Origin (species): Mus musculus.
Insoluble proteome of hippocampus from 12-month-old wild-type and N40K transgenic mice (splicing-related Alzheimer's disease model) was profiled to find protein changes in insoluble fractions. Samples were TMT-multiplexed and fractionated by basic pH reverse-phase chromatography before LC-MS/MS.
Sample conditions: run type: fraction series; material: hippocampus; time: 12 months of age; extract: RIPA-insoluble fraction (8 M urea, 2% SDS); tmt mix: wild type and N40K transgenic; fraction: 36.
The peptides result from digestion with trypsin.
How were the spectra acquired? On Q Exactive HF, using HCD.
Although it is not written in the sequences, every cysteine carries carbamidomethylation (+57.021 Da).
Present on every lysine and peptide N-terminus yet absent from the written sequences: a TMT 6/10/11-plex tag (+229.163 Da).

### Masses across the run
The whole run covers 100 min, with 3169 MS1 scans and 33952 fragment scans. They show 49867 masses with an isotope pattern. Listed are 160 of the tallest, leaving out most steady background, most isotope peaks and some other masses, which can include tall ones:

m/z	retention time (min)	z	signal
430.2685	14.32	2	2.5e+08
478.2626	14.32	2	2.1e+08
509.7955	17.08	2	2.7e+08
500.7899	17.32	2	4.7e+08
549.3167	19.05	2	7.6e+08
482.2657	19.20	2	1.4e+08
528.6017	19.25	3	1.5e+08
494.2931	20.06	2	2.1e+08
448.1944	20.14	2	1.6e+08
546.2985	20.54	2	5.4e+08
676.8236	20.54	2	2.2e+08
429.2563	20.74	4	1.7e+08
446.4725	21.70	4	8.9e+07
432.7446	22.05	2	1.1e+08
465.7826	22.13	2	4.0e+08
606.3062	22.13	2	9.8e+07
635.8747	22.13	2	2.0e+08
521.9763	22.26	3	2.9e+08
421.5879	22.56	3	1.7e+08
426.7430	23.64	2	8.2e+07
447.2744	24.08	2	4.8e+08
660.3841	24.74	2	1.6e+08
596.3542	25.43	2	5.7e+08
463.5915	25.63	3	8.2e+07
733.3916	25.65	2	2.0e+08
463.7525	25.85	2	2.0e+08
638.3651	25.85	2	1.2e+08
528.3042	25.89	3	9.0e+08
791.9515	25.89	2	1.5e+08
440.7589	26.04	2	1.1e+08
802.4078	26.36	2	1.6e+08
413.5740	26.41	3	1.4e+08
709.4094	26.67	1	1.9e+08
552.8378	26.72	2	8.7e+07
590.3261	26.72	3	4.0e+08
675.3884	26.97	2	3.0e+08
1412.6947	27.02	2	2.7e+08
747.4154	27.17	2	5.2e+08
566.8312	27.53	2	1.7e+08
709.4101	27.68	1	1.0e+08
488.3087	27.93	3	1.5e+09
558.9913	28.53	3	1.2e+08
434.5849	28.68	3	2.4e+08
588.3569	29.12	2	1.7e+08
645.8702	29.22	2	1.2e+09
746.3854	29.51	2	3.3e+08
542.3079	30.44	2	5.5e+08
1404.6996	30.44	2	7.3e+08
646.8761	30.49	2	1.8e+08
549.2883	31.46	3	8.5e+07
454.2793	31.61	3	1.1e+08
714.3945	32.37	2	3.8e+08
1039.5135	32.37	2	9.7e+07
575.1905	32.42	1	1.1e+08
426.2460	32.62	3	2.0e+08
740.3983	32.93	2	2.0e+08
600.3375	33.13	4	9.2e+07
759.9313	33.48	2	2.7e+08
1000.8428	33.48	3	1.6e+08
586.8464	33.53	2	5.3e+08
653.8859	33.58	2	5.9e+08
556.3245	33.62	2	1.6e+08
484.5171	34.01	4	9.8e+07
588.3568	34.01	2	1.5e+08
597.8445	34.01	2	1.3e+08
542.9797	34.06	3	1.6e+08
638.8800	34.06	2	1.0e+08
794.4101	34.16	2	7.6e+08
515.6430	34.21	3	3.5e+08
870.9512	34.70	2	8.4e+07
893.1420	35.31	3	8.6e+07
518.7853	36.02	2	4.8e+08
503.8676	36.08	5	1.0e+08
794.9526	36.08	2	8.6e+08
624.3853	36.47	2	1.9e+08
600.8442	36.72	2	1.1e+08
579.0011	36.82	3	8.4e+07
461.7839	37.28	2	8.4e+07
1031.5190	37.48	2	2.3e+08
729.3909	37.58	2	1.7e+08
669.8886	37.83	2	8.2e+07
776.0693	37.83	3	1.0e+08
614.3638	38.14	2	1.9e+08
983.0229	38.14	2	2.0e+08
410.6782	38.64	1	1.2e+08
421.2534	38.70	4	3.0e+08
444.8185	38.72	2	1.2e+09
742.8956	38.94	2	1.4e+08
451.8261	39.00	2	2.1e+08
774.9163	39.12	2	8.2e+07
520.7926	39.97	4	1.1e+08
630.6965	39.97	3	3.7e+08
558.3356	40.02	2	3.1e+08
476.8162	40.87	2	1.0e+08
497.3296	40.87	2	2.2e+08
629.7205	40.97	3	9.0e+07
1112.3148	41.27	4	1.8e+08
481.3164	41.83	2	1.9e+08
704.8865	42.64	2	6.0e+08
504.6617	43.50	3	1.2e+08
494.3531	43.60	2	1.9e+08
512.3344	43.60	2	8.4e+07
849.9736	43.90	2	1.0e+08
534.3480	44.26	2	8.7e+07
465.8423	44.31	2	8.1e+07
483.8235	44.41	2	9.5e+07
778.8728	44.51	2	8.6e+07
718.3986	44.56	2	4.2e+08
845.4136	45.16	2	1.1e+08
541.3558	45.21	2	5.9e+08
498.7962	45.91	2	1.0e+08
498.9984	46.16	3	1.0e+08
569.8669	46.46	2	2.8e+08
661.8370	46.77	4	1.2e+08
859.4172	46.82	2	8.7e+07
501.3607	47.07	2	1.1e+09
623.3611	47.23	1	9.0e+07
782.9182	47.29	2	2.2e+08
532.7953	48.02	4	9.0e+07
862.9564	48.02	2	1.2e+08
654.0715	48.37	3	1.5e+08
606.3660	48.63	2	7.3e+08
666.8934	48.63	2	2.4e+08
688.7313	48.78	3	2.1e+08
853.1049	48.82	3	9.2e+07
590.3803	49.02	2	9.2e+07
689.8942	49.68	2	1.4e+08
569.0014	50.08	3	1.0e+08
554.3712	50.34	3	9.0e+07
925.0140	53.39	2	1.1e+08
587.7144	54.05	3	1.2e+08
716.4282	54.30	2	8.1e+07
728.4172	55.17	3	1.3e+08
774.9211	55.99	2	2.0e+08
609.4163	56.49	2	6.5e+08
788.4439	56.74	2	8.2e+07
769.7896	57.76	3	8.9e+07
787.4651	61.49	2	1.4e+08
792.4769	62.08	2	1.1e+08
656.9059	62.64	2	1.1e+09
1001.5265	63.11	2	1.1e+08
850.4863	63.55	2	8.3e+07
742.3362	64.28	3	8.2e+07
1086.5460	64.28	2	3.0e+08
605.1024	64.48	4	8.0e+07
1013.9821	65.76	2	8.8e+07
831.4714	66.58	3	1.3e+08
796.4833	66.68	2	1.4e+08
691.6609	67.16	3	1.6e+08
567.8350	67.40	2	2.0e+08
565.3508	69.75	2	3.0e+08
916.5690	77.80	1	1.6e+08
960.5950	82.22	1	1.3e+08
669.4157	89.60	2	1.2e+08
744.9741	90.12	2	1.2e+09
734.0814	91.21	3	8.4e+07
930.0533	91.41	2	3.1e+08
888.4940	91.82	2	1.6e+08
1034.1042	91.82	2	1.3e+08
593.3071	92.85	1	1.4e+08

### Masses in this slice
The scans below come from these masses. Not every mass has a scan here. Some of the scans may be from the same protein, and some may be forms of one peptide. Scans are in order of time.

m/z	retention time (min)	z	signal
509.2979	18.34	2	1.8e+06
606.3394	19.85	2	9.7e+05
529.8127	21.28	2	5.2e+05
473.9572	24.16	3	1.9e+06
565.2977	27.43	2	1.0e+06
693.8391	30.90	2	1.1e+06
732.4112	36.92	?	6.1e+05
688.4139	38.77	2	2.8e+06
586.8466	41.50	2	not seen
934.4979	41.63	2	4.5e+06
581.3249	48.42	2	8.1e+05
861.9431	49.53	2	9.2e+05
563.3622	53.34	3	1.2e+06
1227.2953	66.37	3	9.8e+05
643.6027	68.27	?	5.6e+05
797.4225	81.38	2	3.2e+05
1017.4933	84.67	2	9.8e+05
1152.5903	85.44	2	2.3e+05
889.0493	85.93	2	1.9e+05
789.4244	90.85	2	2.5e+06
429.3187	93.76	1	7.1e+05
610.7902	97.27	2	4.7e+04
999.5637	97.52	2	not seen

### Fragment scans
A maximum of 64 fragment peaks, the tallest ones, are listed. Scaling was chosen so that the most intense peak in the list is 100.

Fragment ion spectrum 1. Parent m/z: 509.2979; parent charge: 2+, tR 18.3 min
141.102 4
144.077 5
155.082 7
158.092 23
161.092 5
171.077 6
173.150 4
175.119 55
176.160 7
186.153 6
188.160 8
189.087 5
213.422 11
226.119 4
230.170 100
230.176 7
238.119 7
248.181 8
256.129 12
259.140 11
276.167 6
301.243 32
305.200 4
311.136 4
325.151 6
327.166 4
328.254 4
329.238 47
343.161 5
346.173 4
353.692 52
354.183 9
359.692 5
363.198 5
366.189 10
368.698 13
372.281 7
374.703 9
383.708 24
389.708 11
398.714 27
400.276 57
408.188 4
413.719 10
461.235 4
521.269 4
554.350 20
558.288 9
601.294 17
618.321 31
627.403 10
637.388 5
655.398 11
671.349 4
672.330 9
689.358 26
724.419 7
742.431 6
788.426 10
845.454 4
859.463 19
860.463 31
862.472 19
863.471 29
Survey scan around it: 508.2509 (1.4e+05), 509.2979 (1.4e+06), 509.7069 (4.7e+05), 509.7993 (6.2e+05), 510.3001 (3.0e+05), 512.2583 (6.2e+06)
Proposed peptides:
* VAPGTSTR: 99%
Peak annotations:
* 230.170 = whole tag
* 400.276 = b2
* 175.119 = y1
* 329.238 = b1
* 301.243 = a1
* 618.321 = y6
* 689.358 = y7
* 158.092 = y1-NH3
* 554.350 = b4
* 601.294 = y6-NH3
* 256.129 = internal PGT
* 259.140 = y2-NH3
* 655.398 = b5
* 627.403 = a5
* 672.330 = y7-NH3
* 372.281 = a2
* 155.082 = internal PG
* 238.119 = internal PGT-H2O
* 724.419 = b6-H2O
* 742.431 = b6
* 276.167 = y2
* 171.077 = internal TS-H2O
* 189.087 = internal TS
* 343.161 = internal PGTS
* 637.388 = b5-H2O
* 363.198 = y3
* 161.092 = internal TS-CO
* 327.166 = internal APGT
* 671.349 = y7-H2O
* 521.269 = y5
* 226.119 = internal APG
* 346.173 = y3-NH3

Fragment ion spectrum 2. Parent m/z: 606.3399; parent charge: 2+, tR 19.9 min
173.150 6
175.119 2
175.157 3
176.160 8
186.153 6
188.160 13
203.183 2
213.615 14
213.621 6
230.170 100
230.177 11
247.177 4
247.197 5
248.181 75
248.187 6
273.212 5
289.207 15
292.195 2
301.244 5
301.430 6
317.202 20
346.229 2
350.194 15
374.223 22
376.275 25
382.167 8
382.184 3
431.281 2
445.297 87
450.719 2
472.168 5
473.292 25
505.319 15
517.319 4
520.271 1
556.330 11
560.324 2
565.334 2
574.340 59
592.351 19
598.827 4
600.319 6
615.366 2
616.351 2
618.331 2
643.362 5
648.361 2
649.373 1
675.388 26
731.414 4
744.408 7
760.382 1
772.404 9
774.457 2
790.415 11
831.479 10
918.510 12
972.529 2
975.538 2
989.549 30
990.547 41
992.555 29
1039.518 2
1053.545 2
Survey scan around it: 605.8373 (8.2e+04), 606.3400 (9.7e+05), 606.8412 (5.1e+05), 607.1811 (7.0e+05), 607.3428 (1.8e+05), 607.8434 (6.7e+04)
Proposed peptides:
* SGVM(ox)SEK: 95%
Peak annotations:
* 230.170 = whole tag
* 445.297 = a3
* 574.340 = y3-H2O
* 675.388 = y4-CH4SO
* 376.275 = y1
* 473.292 = b3
* 374.223 = b2
* 317.202 = b1
* 592.351 = y3
* 289.207 = a1
* 505.319 = y2
* 556.330 = b4-CH4SO
* 831.479 = y6-CH4SO
* 772.404 = b6-CH4SO
* 643.362 = b5-CH4SO
* 774.457 = y5-CH4SO
* 346.229 = a2

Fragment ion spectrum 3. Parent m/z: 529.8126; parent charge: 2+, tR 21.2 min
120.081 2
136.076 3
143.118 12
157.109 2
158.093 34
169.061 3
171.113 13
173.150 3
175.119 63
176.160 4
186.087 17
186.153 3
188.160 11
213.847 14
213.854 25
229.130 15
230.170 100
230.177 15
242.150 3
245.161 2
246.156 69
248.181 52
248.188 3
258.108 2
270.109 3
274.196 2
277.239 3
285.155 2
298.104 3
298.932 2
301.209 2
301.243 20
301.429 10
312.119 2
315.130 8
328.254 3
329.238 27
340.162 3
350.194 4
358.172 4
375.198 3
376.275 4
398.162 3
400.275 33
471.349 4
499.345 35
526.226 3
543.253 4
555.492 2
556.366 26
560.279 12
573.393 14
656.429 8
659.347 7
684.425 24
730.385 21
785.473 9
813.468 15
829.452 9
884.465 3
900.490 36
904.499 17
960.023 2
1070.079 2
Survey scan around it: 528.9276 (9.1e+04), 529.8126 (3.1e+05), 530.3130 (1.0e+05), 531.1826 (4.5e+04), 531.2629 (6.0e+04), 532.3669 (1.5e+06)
Proposed peptides:
* VAVGQEAR: 99%
Peak annotations:
* 230.170 = whole tag
* 246.156 = y2
* 175.119 = y1
* 499.345 = b3
* 158.093 = y1-NH3
* 400.275 = b2
* 329.238 = b1
* 556.366 = b4
* 684.425 = b5
* 730.385 = y7
* 301.243 = a1
* 186.087 = internal GQ
* 229.130 = y2-NH3
* 813.468 = b6
* 171.113 = internal AV
* 560.279 = y5
* 143.118 = internal AV-CO
* 785.473 = a6
* 315.130 = internal GQE
* 656.429 = a5
* 659.347 = y6
* 543.253 = y5-NH3
* 358.172 = y3-NH3
* 471.349 = a3
* 375.198 = y3
* 285.155 = internal VGQ
* 157.109 = y1-H2O
* 258.108 = internal QE

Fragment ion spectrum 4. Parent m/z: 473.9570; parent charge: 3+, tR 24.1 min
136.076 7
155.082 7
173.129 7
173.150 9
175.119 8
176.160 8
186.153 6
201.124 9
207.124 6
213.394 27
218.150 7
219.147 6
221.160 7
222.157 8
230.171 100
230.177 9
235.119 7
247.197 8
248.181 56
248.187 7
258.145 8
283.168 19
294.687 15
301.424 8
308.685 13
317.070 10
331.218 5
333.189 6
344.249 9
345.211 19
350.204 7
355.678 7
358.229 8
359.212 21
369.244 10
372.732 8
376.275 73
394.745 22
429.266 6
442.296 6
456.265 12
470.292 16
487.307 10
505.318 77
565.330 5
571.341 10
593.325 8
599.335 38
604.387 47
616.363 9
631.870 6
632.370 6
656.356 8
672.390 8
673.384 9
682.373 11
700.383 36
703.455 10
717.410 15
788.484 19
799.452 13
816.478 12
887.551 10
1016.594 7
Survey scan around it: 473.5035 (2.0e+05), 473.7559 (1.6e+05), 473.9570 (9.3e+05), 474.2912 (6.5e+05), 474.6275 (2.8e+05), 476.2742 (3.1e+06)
Proposed peptides:
* RTETVVEK: 99%
Peak annotations:
* 230.171 = whole tag
* 505.318 = y2
* 376.275 = y1
* 604.387 = y3
* 599.335 = b3-NH3
* 700.383 = b4-NH3
* 359.212 = b4 2+
* 788.484 = a5
* 470.292 = b2-NH3
* 717.410 = b4
* 799.452 = b5-NH3
* 308.685 = b3 2+
* 816.478 = b5
* 487.307 = y2-H2O
* 703.455 = y4
* 201.124 = internal TV
* 616.363 = b3
* 350.204 = b4-H2O 2+
* 173.129 = internal TV-CO

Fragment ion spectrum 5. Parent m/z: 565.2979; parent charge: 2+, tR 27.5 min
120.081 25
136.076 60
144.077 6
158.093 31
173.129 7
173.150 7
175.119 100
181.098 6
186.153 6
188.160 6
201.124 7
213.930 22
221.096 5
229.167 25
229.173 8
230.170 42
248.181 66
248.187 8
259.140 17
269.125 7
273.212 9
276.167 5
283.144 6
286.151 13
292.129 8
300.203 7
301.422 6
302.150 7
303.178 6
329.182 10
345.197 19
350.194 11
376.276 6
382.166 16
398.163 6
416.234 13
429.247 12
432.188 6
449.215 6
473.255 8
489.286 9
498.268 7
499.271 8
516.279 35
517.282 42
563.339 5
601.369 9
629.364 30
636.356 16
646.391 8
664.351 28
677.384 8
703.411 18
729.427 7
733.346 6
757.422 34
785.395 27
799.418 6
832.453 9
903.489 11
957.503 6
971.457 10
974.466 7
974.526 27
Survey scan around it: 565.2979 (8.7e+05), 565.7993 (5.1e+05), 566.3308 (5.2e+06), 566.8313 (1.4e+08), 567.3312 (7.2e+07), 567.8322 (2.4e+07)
Proposed peptides:
* DATFYQR: 99%
Peak annotations:
* 175.119 = y1
* 136.076 = imm. Y
* 230.170 = whole tag
* 517.282 = b3
* 158.093 = y1-NH3
* 664.351 = b4
* 785.395 = y6
* 120.081 = imm. F
* 345.197 = b1
* 636.356 = a4
* 416.234 = b2
* 286.151 = y2-NH3
* 489.286 = a3
* 499.271 = b3-H2O
* 449.215 = y3-NH3
* 303.178 = y2

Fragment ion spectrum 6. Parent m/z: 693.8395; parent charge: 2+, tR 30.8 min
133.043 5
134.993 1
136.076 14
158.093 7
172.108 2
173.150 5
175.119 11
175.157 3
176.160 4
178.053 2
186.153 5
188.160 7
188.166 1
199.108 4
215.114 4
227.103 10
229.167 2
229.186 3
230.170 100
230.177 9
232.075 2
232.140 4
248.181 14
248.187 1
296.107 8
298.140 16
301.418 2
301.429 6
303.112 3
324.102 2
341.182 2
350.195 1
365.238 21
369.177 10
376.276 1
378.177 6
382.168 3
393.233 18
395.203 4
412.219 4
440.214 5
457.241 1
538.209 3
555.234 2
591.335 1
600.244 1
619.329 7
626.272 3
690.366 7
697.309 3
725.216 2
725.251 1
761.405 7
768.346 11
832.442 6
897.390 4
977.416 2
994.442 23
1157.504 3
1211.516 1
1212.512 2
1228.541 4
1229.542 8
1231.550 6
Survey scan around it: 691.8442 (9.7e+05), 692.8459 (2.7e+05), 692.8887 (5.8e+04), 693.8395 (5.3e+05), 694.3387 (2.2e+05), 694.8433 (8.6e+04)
Proposed peptides:
* YPEAAACYGR: 99%
Peak annotations:
* 230.170 = whole tag
* 994.442 = y9
* 365.238 = a1
* 393.233 = b1
* 298.140 = internal PEA
* 136.076 = imm. Y
* 768.346 = y7
* 175.119 = y1
* 369.177 = internal PEAA
* 158.093 = y1-NH3
* 761.405 = b5
* 690.366 = b4
* 619.329 = b3
* 832.442 = b6
* 378.177 = y3-NH3
* 440.214 = internal PEAAA
* 133.043 = imm. C(cam)
* 897.390 = y8
* 215.114 = y2-NH3
* 395.203 = y3
* 232.140 = y2
* 538.209 = y4-NH3
* 626.272 = y5
* 697.309 = y6
* 303.112 = internal AAC
* 555.234 = y4
* 977.416 = y9-NH3
* 600.244 = internal PEAAAC
* 591.335 = a3

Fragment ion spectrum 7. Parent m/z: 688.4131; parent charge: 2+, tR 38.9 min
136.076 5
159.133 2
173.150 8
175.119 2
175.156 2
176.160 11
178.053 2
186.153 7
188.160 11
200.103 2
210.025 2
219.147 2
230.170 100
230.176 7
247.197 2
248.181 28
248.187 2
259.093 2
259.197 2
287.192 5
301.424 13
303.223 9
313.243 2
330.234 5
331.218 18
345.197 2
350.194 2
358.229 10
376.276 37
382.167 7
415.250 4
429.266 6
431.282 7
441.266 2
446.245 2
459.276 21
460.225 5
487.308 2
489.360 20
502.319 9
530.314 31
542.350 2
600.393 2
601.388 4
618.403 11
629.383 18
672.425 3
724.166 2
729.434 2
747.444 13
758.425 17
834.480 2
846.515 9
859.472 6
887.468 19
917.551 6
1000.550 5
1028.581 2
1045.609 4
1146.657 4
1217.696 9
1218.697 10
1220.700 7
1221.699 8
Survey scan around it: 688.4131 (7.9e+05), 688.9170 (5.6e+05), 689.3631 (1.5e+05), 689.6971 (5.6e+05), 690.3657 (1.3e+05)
Proposed peptides:
* TQAVEELK: 99%
Peak annotations:
* 230.170 = whole tag
* 376.276 = y1
* 530.314 = b3
* 459.276 = b2
* 489.360 = y2
* 887.468 = b6
* 629.383 = b4
* 331.218 = b1
* 758.425 = b5
* 747.444 = y4
* 618.403 = y3
* 502.319 = a3
* 303.223 = a1
* 846.515 = y5
* 431.282 = a2
* 859.472 = a6
* 917.551 = y6
* 1000.550 = b7
* 601.388 = a4
* 415.250 = y5-NH3 2+
* 1045.609 = y7
* 729.434 = y4-H2O
* 1028.581 = y7-NH3
* 600.393 = y3-H2O
* 441.266 = b2-H2O
* 200.103 = internal QA
* 259.093 = internal EE

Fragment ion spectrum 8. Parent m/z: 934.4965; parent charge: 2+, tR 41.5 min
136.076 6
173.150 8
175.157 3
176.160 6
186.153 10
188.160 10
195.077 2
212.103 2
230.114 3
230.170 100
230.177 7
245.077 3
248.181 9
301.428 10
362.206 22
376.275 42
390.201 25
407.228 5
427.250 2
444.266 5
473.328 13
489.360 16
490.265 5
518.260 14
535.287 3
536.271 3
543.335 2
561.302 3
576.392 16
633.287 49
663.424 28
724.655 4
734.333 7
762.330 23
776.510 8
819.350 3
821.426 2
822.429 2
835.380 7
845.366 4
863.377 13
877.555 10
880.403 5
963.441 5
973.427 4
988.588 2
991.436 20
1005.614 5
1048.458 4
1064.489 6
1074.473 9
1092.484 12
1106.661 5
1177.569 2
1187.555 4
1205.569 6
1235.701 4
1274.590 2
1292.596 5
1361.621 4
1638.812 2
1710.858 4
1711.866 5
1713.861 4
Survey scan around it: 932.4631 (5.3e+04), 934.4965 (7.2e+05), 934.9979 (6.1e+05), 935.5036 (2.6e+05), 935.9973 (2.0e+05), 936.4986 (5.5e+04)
Proposed peptides:
* CQDETQTISSLK: 99%
Peak annotations:
* 230.170 = whole tag
* 633.287 = b3
* 376.275 = y1
* 663.424 = y4
* 390.201 = b1
* 762.330 = b4
* 362.206 = a1
* 991.436 = b6
* 489.360 = y2
* 576.392 = y3
* 518.260 = b2
* 863.377 = b5
* 1092.484 = b7
* 877.555 = y6
* 1074.473 = b7-H2O
* 776.510 = y5
* 734.333 = a4
* 835.380 = a5
* 1064.489 = a7
* 1205.569 = b8
* 963.441 = a6
* 490.265 = a2
* 1005.614 = y7
* 1106.661 = y8
* 1292.596 = b9
* 1187.555 = b8-H2O
* 1235.701 = y9
* 1361.621 = b10-H2O
* 845.366 = b5-H2O
* 973.427 = b6-H2O
* 230.114 = internal TQ
* 245.077 = internal DE
* 212.103 = internal TQ-H2O
* 988.588 = y7-NH3
* 1177.569 = a8
* 1274.590 = b9-H2O

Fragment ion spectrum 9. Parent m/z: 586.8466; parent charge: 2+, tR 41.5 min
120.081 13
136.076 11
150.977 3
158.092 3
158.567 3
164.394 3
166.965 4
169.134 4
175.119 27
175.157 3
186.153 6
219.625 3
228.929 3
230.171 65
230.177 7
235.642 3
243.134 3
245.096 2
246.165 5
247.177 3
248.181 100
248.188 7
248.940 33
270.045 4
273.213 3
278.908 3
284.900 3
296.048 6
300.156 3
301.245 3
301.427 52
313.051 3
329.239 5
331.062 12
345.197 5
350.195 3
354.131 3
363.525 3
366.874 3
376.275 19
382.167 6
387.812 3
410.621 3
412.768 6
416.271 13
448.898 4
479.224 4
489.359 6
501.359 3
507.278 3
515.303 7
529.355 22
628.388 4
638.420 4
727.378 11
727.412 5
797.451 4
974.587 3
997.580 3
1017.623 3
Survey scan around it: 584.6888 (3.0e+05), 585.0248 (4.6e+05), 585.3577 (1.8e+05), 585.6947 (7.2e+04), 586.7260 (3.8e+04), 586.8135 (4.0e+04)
Proposed peptides: unassigned

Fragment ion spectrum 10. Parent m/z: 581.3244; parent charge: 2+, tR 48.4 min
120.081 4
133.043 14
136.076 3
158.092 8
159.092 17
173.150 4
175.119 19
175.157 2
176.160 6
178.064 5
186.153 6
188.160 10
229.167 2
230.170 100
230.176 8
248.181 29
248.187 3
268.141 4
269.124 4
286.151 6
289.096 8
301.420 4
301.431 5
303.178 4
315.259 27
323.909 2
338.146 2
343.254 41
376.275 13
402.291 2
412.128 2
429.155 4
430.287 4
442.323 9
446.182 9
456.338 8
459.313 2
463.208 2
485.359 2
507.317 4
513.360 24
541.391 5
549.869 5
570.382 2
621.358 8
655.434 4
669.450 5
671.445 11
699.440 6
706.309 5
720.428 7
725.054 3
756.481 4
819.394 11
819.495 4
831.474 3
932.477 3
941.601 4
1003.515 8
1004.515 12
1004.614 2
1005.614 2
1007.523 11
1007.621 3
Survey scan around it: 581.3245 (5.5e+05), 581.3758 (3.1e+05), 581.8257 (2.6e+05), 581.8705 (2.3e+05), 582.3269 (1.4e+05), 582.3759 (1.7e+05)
Proposed peptides:
* LLGWCQR: 99%
Peak annotations:
* 230.170 = whole tag
* 343.254 = b1
* 315.259 = a1
* 513.360 = b3
* 175.119 = y1
* 159.092 = imm. W
* 133.043 = imm. C(cam)
* 819.394 = y6
* 671.445 = a4
* 446.182 = y3-NH3
* 158.092 = y1-NH3
* 456.338 = b2
* 286.151 = y2-NH3
* 699.440 = b4
* 706.309 = y5
* 303.178 = y2
* 463.208 = y3

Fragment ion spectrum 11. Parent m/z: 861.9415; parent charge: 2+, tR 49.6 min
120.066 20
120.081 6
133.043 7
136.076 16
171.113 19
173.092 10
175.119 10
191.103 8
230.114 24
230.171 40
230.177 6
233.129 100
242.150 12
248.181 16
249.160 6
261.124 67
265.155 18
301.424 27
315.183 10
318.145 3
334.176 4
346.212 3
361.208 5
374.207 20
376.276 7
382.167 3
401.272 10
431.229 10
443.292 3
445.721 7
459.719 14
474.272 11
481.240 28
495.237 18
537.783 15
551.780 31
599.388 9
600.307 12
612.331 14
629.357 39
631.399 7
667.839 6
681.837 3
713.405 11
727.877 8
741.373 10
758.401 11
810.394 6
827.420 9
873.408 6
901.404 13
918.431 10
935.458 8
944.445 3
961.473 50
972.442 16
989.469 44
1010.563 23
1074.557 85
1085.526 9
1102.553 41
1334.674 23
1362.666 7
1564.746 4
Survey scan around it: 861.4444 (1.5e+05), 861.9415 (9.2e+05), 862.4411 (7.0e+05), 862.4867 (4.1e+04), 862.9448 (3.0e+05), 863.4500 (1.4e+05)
Proposed peptides:
* GRADECALPYLGAT: 99%
Peak annotations:
* 1074.557 = a8
* 961.473 = a7
* 989.469 = b7
* 1102.553 = b8
* 230.171 = whole tag
* 629.357 = b4
* 551.780 = b8 2+
* 230.114 = y3-H2O
* 1334.674 = a10
* 120.066 = y1
* 374.207 = internal LPY
* 495.237 = b7 2+
* 136.076 = imm. Y
* 972.442 = b7-NH3
* 612.331 = b4-NH3
* 901.404 = b6-NH3
* 600.307 = b9 2+
* 242.150 = internal LGA
* 758.401 = b5
* 173.092 = y2-H2O
* 918.431 = b6
* 741.373 = b5-NH3
* 431.229 = internal PYLG
* 1085.526 = b8-NH3
* 191.103 = y2
* 133.043 = imm. C(cam)
* 1362.666 = b10
* 361.208 = y4
* 334.176 = internal YLG
* 443.292 = b2
* 681.837 = b10 2+

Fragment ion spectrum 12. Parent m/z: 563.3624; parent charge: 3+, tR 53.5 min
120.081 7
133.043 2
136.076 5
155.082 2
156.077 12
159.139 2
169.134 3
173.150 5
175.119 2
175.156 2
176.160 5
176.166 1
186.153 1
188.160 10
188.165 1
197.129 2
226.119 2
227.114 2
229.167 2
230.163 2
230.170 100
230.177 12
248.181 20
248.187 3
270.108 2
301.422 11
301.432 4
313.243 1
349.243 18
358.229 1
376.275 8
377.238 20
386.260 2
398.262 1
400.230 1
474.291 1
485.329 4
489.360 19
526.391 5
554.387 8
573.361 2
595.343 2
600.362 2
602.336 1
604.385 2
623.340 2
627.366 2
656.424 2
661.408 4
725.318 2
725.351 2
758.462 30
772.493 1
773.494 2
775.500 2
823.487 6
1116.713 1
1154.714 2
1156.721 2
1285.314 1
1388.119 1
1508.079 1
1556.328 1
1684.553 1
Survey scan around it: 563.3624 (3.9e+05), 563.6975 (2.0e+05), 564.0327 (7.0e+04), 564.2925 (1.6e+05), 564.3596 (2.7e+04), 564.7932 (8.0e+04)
Proposed peptides:
* FPVKPGDLK: 99%
Peak annotations:
* 230.170 = whole tag
* 758.462 = y5
* 377.238 = b1
* 489.360 = y2
* 349.243 = a1
* 554.387 = internal PVK
* 376.275 = y1
* 120.081 = imm. F
* 823.487 = internal PVKPGD
* 661.408 = y4
* 656.424 = y8 2+
* 270.108 = internal PGD
* 604.385 = y3
* 573.361 = b3
* 600.362 = b7 2+
* 627.366 = internal KPGD
* 474.291 = b2

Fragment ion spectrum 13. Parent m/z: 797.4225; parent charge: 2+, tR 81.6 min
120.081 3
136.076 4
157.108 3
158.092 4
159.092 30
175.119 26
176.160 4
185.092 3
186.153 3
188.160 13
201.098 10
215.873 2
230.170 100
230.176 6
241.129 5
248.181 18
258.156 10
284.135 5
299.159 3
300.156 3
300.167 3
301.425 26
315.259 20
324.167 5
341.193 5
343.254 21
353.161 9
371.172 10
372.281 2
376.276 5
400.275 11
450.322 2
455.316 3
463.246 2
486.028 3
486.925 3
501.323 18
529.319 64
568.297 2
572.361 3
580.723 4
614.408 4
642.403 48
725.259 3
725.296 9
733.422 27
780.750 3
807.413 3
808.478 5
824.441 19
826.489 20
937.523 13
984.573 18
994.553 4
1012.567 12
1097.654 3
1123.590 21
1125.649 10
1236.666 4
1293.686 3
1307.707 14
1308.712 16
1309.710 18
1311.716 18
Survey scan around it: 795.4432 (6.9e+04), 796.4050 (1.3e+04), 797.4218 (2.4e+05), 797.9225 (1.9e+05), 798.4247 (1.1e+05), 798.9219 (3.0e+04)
Proposed peptides:
* LGELPSWIM(ox)M(ox)R: 99%
Peak annotations:
* 230.170 = whole tag
* 529.319 = b3
* 642.403 = b4
* 159.092 = imm. W
* 175.119 = y1
* 343.254 = b1
* 315.259 = a1
* 826.489 = b6
* 501.323 = a3
* 984.573 = a7
* 1012.567 = b7
* 400.275 = b2
* 258.156 = y2-CH4SO
* 1125.649 = b8
* 371.172 = internal PSW
* 353.161 = internal PSW-H2O
* 808.478 = b6-H2O
* 614.408 = a4
* 994.553 = b7-H2O
* 158.092 = y1-NH3
* 1097.654 = a8
* 300.156 = internal GEL
* 157.108 = y1-H2O
* 372.281 = a2

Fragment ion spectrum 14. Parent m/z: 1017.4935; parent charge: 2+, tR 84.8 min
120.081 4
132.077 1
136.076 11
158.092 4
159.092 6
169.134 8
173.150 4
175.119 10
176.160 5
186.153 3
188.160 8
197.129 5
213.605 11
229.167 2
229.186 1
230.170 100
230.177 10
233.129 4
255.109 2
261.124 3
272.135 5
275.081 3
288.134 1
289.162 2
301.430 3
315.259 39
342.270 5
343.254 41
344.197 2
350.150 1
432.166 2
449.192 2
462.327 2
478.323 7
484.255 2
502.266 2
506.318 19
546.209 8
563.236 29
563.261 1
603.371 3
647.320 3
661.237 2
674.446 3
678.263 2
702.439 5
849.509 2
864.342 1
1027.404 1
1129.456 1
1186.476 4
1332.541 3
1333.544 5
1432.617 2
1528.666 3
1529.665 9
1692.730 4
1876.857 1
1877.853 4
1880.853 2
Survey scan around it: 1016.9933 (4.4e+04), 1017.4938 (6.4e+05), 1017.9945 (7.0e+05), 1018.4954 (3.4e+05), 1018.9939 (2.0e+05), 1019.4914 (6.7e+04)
Proposed peptides:
* IYPVFGTYWDNCNR: 99%
Peak annotations:
* 230.170 = whole tag
* 343.254 = b1
* 315.259 = a1
* 563.236 = y4
* 506.318 = b2
* 136.076 = imm. Y
* 175.119 = y1
* 546.209 = y4-NH3
* 169.134 = internal PV-CO
* 478.323 = a2
* 159.092 = imm. W
* 272.135 = y2-NH3
* 197.129 = internal PV
* 702.439 = b4
* 158.092 = y1-NH3
* 233.129 = internal YP-CO
* 120.081 = imm. F
* 674.446 = a4
* 275.081 = internal NC
* 603.371 = b3
* 261.124 = internal YP
* 1528.666 = y12
* 1332.541 = y10
* 289.162 = y2
* 449.192 = y3
* 678.263 = y5
* 661.237 = y5-NH3
* 432.166 = y3-NH3
* 344.197 = internal PVF
* 849.509 = b5
* 502.266 = internal PVFGT
* 864.342 = y6
* 350.150 = internal YW
* 1027.404 = y7

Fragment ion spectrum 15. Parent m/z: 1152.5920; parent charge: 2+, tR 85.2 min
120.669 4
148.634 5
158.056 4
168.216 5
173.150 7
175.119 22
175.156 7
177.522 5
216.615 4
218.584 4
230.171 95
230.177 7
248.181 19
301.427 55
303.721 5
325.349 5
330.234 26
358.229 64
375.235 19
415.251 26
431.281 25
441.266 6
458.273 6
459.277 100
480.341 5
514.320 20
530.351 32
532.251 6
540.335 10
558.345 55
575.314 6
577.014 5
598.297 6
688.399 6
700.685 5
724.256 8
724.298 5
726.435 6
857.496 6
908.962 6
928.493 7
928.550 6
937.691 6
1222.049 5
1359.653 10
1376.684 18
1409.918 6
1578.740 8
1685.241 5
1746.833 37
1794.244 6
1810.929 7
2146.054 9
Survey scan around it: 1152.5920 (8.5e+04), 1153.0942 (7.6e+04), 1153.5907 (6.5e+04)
Proposed peptides:
* QTVPASDQEMNSVLAELSR: 99%
Peak annotations:
* 459.277 = b2
* 230.171 = whole tag
* 358.229 = b1
* 558.345 = b3
* 1746.833 = y16
* 530.351 = a3
* 330.234 = a1
* 431.281 = a2
* 175.119 = y1
* 375.235 = y3
* 1376.684 = y12
* 540.335 = b3-H2O
* 1359.653 = y12-NH3
* 1578.740 = y14
* 928.493 = b7
* 688.399 = y6
* 441.266 = b2-H2O
* 726.435 = b5
* 575.314 = y5

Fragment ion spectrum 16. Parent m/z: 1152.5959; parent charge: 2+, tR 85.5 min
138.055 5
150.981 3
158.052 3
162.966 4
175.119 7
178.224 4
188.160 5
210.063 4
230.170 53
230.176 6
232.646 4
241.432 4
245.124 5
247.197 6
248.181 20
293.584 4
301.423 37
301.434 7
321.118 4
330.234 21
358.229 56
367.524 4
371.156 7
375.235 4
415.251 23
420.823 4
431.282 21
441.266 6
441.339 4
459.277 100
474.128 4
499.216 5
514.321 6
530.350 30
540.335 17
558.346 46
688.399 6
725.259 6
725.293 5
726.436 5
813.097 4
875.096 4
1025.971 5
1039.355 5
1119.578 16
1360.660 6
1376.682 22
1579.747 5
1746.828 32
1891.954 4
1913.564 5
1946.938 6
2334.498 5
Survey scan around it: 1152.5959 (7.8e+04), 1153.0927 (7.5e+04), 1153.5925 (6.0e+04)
The same precursor as scan 15 and at about the same time. Recurring here: that scan's b2, b3, b5, y1, y3, y6, y12 and y16.
Proposed peptides:
* QTVPASDQEMNSVLAELSR: 99%
Peak annotations:
* 459.277 = b2
* 358.229 = b1
* 230.170 = whole tag
* 558.346 = b3
* 1746.828 = y16
* 530.350 = a3
* 1376.682 = y12
* 431.282 = a2
* 330.234 = a1
* 540.335 = b3-H2O
* 1119.578 = y10
* 175.119 = y1
* 371.156 = internal PASD
* 1946.938 = y18
* 441.266 = b2-H2O
* 688.399 = y6
* 245.124 = y2-NH3
* 499.216 = internal PASDQ
* 726.436 = b5
* 375.235 = y3

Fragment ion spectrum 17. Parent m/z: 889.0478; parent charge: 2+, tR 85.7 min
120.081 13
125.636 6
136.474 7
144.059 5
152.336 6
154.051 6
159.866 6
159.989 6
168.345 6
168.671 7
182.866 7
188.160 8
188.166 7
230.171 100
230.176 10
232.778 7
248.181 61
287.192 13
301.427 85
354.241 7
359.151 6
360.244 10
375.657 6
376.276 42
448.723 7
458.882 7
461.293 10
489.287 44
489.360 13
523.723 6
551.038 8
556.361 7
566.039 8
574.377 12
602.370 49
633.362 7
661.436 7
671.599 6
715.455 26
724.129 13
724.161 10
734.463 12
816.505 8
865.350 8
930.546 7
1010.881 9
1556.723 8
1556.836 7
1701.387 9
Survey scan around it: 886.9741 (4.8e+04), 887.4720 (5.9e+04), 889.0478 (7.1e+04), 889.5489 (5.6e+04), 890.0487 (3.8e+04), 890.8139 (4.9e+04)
Proposed peptides:
* GTTLITNLSSALK: 99%
Peak annotations:
* 230.171 = whole tag
* 602.370 = b4
* 489.287 = b3
* 376.276 = y1
* 715.455 = b5
* 287.192 = b1
* 489.360 = y2
* 574.377 = a4
* 734.463 = y5
* 461.293 = a3
* 360.244 = a2
* 816.505 = b6
* 930.546 = b7

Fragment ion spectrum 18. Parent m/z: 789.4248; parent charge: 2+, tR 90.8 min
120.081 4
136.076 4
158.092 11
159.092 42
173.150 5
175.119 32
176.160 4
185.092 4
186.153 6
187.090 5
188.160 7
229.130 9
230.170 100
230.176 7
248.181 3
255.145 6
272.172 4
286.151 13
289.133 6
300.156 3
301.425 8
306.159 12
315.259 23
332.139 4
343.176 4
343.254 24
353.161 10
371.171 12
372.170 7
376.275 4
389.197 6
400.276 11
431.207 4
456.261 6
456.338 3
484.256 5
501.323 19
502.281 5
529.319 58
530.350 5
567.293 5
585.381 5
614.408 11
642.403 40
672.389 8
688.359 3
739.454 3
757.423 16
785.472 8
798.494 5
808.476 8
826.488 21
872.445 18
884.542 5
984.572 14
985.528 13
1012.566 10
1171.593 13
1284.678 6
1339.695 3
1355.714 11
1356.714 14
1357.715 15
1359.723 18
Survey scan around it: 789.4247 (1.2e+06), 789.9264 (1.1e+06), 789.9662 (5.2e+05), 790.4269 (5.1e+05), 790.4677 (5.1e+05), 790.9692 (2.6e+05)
Compared with scan 13, the neutral mass is about 16.00 Da lighter. Recurring here: scan 13's b1, b2, b3, b4, b6, b7 and y1.
Proposed peptides:
* LGELPSWIM(ox)MR: 99%
Peak annotations:
* 230.170 = whole tag
* 529.319 = b3
* 159.092 = imm. W
* 642.403 = b4
* 175.119 = y1
* 343.254 = b1
* 315.259 = a1
* 826.488 = b6
* 501.323 = a3
* 872.445 = y7-CH4SO
* 757.423 = prec-CH4SO 2+
* 984.572 = a7
* 985.528 = y8-CH4SO
* 1171.593 = y10-CH4SO
* 371.171 = internal PSW
* 306.159 = y2
* 400.276 = b2
* 158.092 = y1-NH3
* 614.408 = a4
* 1012.566 = b7
* 353.161 = internal PSW-H2O
* 808.476 = b6-H2O
* 289.133 = y2-NH3
* 389.197 = y3-CH4SO
* 798.494 = a6
* 484.256 = internal LPSW
* 502.281 = y4-CH4SO
* 185.092 = internal PS
* 739.454 = b5
* 688.359 = y5-CH4SO
* 300.156 = internal GEL

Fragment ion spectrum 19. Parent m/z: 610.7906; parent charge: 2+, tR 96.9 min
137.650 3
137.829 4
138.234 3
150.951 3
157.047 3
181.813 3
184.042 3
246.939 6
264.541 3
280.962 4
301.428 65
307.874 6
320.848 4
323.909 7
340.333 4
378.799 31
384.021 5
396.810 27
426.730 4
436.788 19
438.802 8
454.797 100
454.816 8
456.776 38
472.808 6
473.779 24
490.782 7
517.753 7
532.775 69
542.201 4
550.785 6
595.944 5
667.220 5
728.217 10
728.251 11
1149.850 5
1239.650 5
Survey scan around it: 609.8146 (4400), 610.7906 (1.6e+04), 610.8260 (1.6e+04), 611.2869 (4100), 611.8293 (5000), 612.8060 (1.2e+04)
Proposed peptides: unidentified

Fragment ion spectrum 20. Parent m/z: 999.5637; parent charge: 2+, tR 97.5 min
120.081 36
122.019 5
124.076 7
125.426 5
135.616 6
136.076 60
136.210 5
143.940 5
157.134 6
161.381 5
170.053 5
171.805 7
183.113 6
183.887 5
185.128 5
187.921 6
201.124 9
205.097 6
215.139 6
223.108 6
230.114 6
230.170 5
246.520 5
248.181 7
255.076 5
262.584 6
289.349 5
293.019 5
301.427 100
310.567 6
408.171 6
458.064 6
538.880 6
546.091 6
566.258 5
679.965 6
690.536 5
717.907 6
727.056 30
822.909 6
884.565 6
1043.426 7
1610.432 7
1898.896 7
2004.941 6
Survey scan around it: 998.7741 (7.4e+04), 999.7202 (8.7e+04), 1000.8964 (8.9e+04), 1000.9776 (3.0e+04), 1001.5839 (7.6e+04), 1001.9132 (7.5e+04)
Proposed peptides: no reliable match

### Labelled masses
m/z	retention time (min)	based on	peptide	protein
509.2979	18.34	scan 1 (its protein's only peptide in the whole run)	VAPGTSTR	Mrpl53 (rests on one peptide)
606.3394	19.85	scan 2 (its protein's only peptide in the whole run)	SGVM(ox)SEK	Dkc1 (rests on one peptide)
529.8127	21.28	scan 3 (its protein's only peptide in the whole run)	VAVGQEAR	Nhsl2 (rests on one peptide)
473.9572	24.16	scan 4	RTETVVEK	Plxnb1
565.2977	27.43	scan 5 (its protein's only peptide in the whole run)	DATFYQR	Kri1 (rests on one peptide)
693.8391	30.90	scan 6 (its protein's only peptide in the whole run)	YPEAAACYGR	Stub1 (rests on one peptide)
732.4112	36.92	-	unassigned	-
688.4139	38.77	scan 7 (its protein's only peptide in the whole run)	TQAVEELK	Togaram1 (rests on one peptide)
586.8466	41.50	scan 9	unassigned	-
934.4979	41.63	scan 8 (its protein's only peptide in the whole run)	CQDETQTISSLK	Eps15l1 (rests on one peptide)
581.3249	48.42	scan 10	LLGWCQR	Mical3
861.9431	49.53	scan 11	GRADECALPYLGAT	Tinagl1
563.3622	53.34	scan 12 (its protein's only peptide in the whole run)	FPVKPGDLK	Cul4a (rests on one peptide)
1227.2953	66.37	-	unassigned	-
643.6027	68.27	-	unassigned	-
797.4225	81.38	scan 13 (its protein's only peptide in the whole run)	LGELPSWIM(ox)M(ox)R	Atp5mf (rests on one peptide)
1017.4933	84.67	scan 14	IYPVFGTYWDNCNR	Tinagl1
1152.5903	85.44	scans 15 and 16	QTVPASDQEMNSVLAELSR	Plxnb1
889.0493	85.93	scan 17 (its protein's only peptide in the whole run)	GTTLITNLSSALK	Cyp2d22 (rests on one peptide)
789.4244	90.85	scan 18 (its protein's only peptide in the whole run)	LGELPSWIM(ox)MR	Atp5mf (rests on one peptide)
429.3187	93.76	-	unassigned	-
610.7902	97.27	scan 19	unassigned	-
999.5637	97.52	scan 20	unassigned	-

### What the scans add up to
- Scans 4, 15 and 16: 2 peptides of Plexin-B1 (Plxnb1, Q8CJH3). These scans cover residues 1662-1669 and 2042-2060 of its 2119 residues.
- Scans 11 and 14: 2 peptides of Tubulointerstitial nephritis antigen-like (Tinagl1, Q99JR5). These scans cover residues 56-69 and 110-123 of its 466 residues.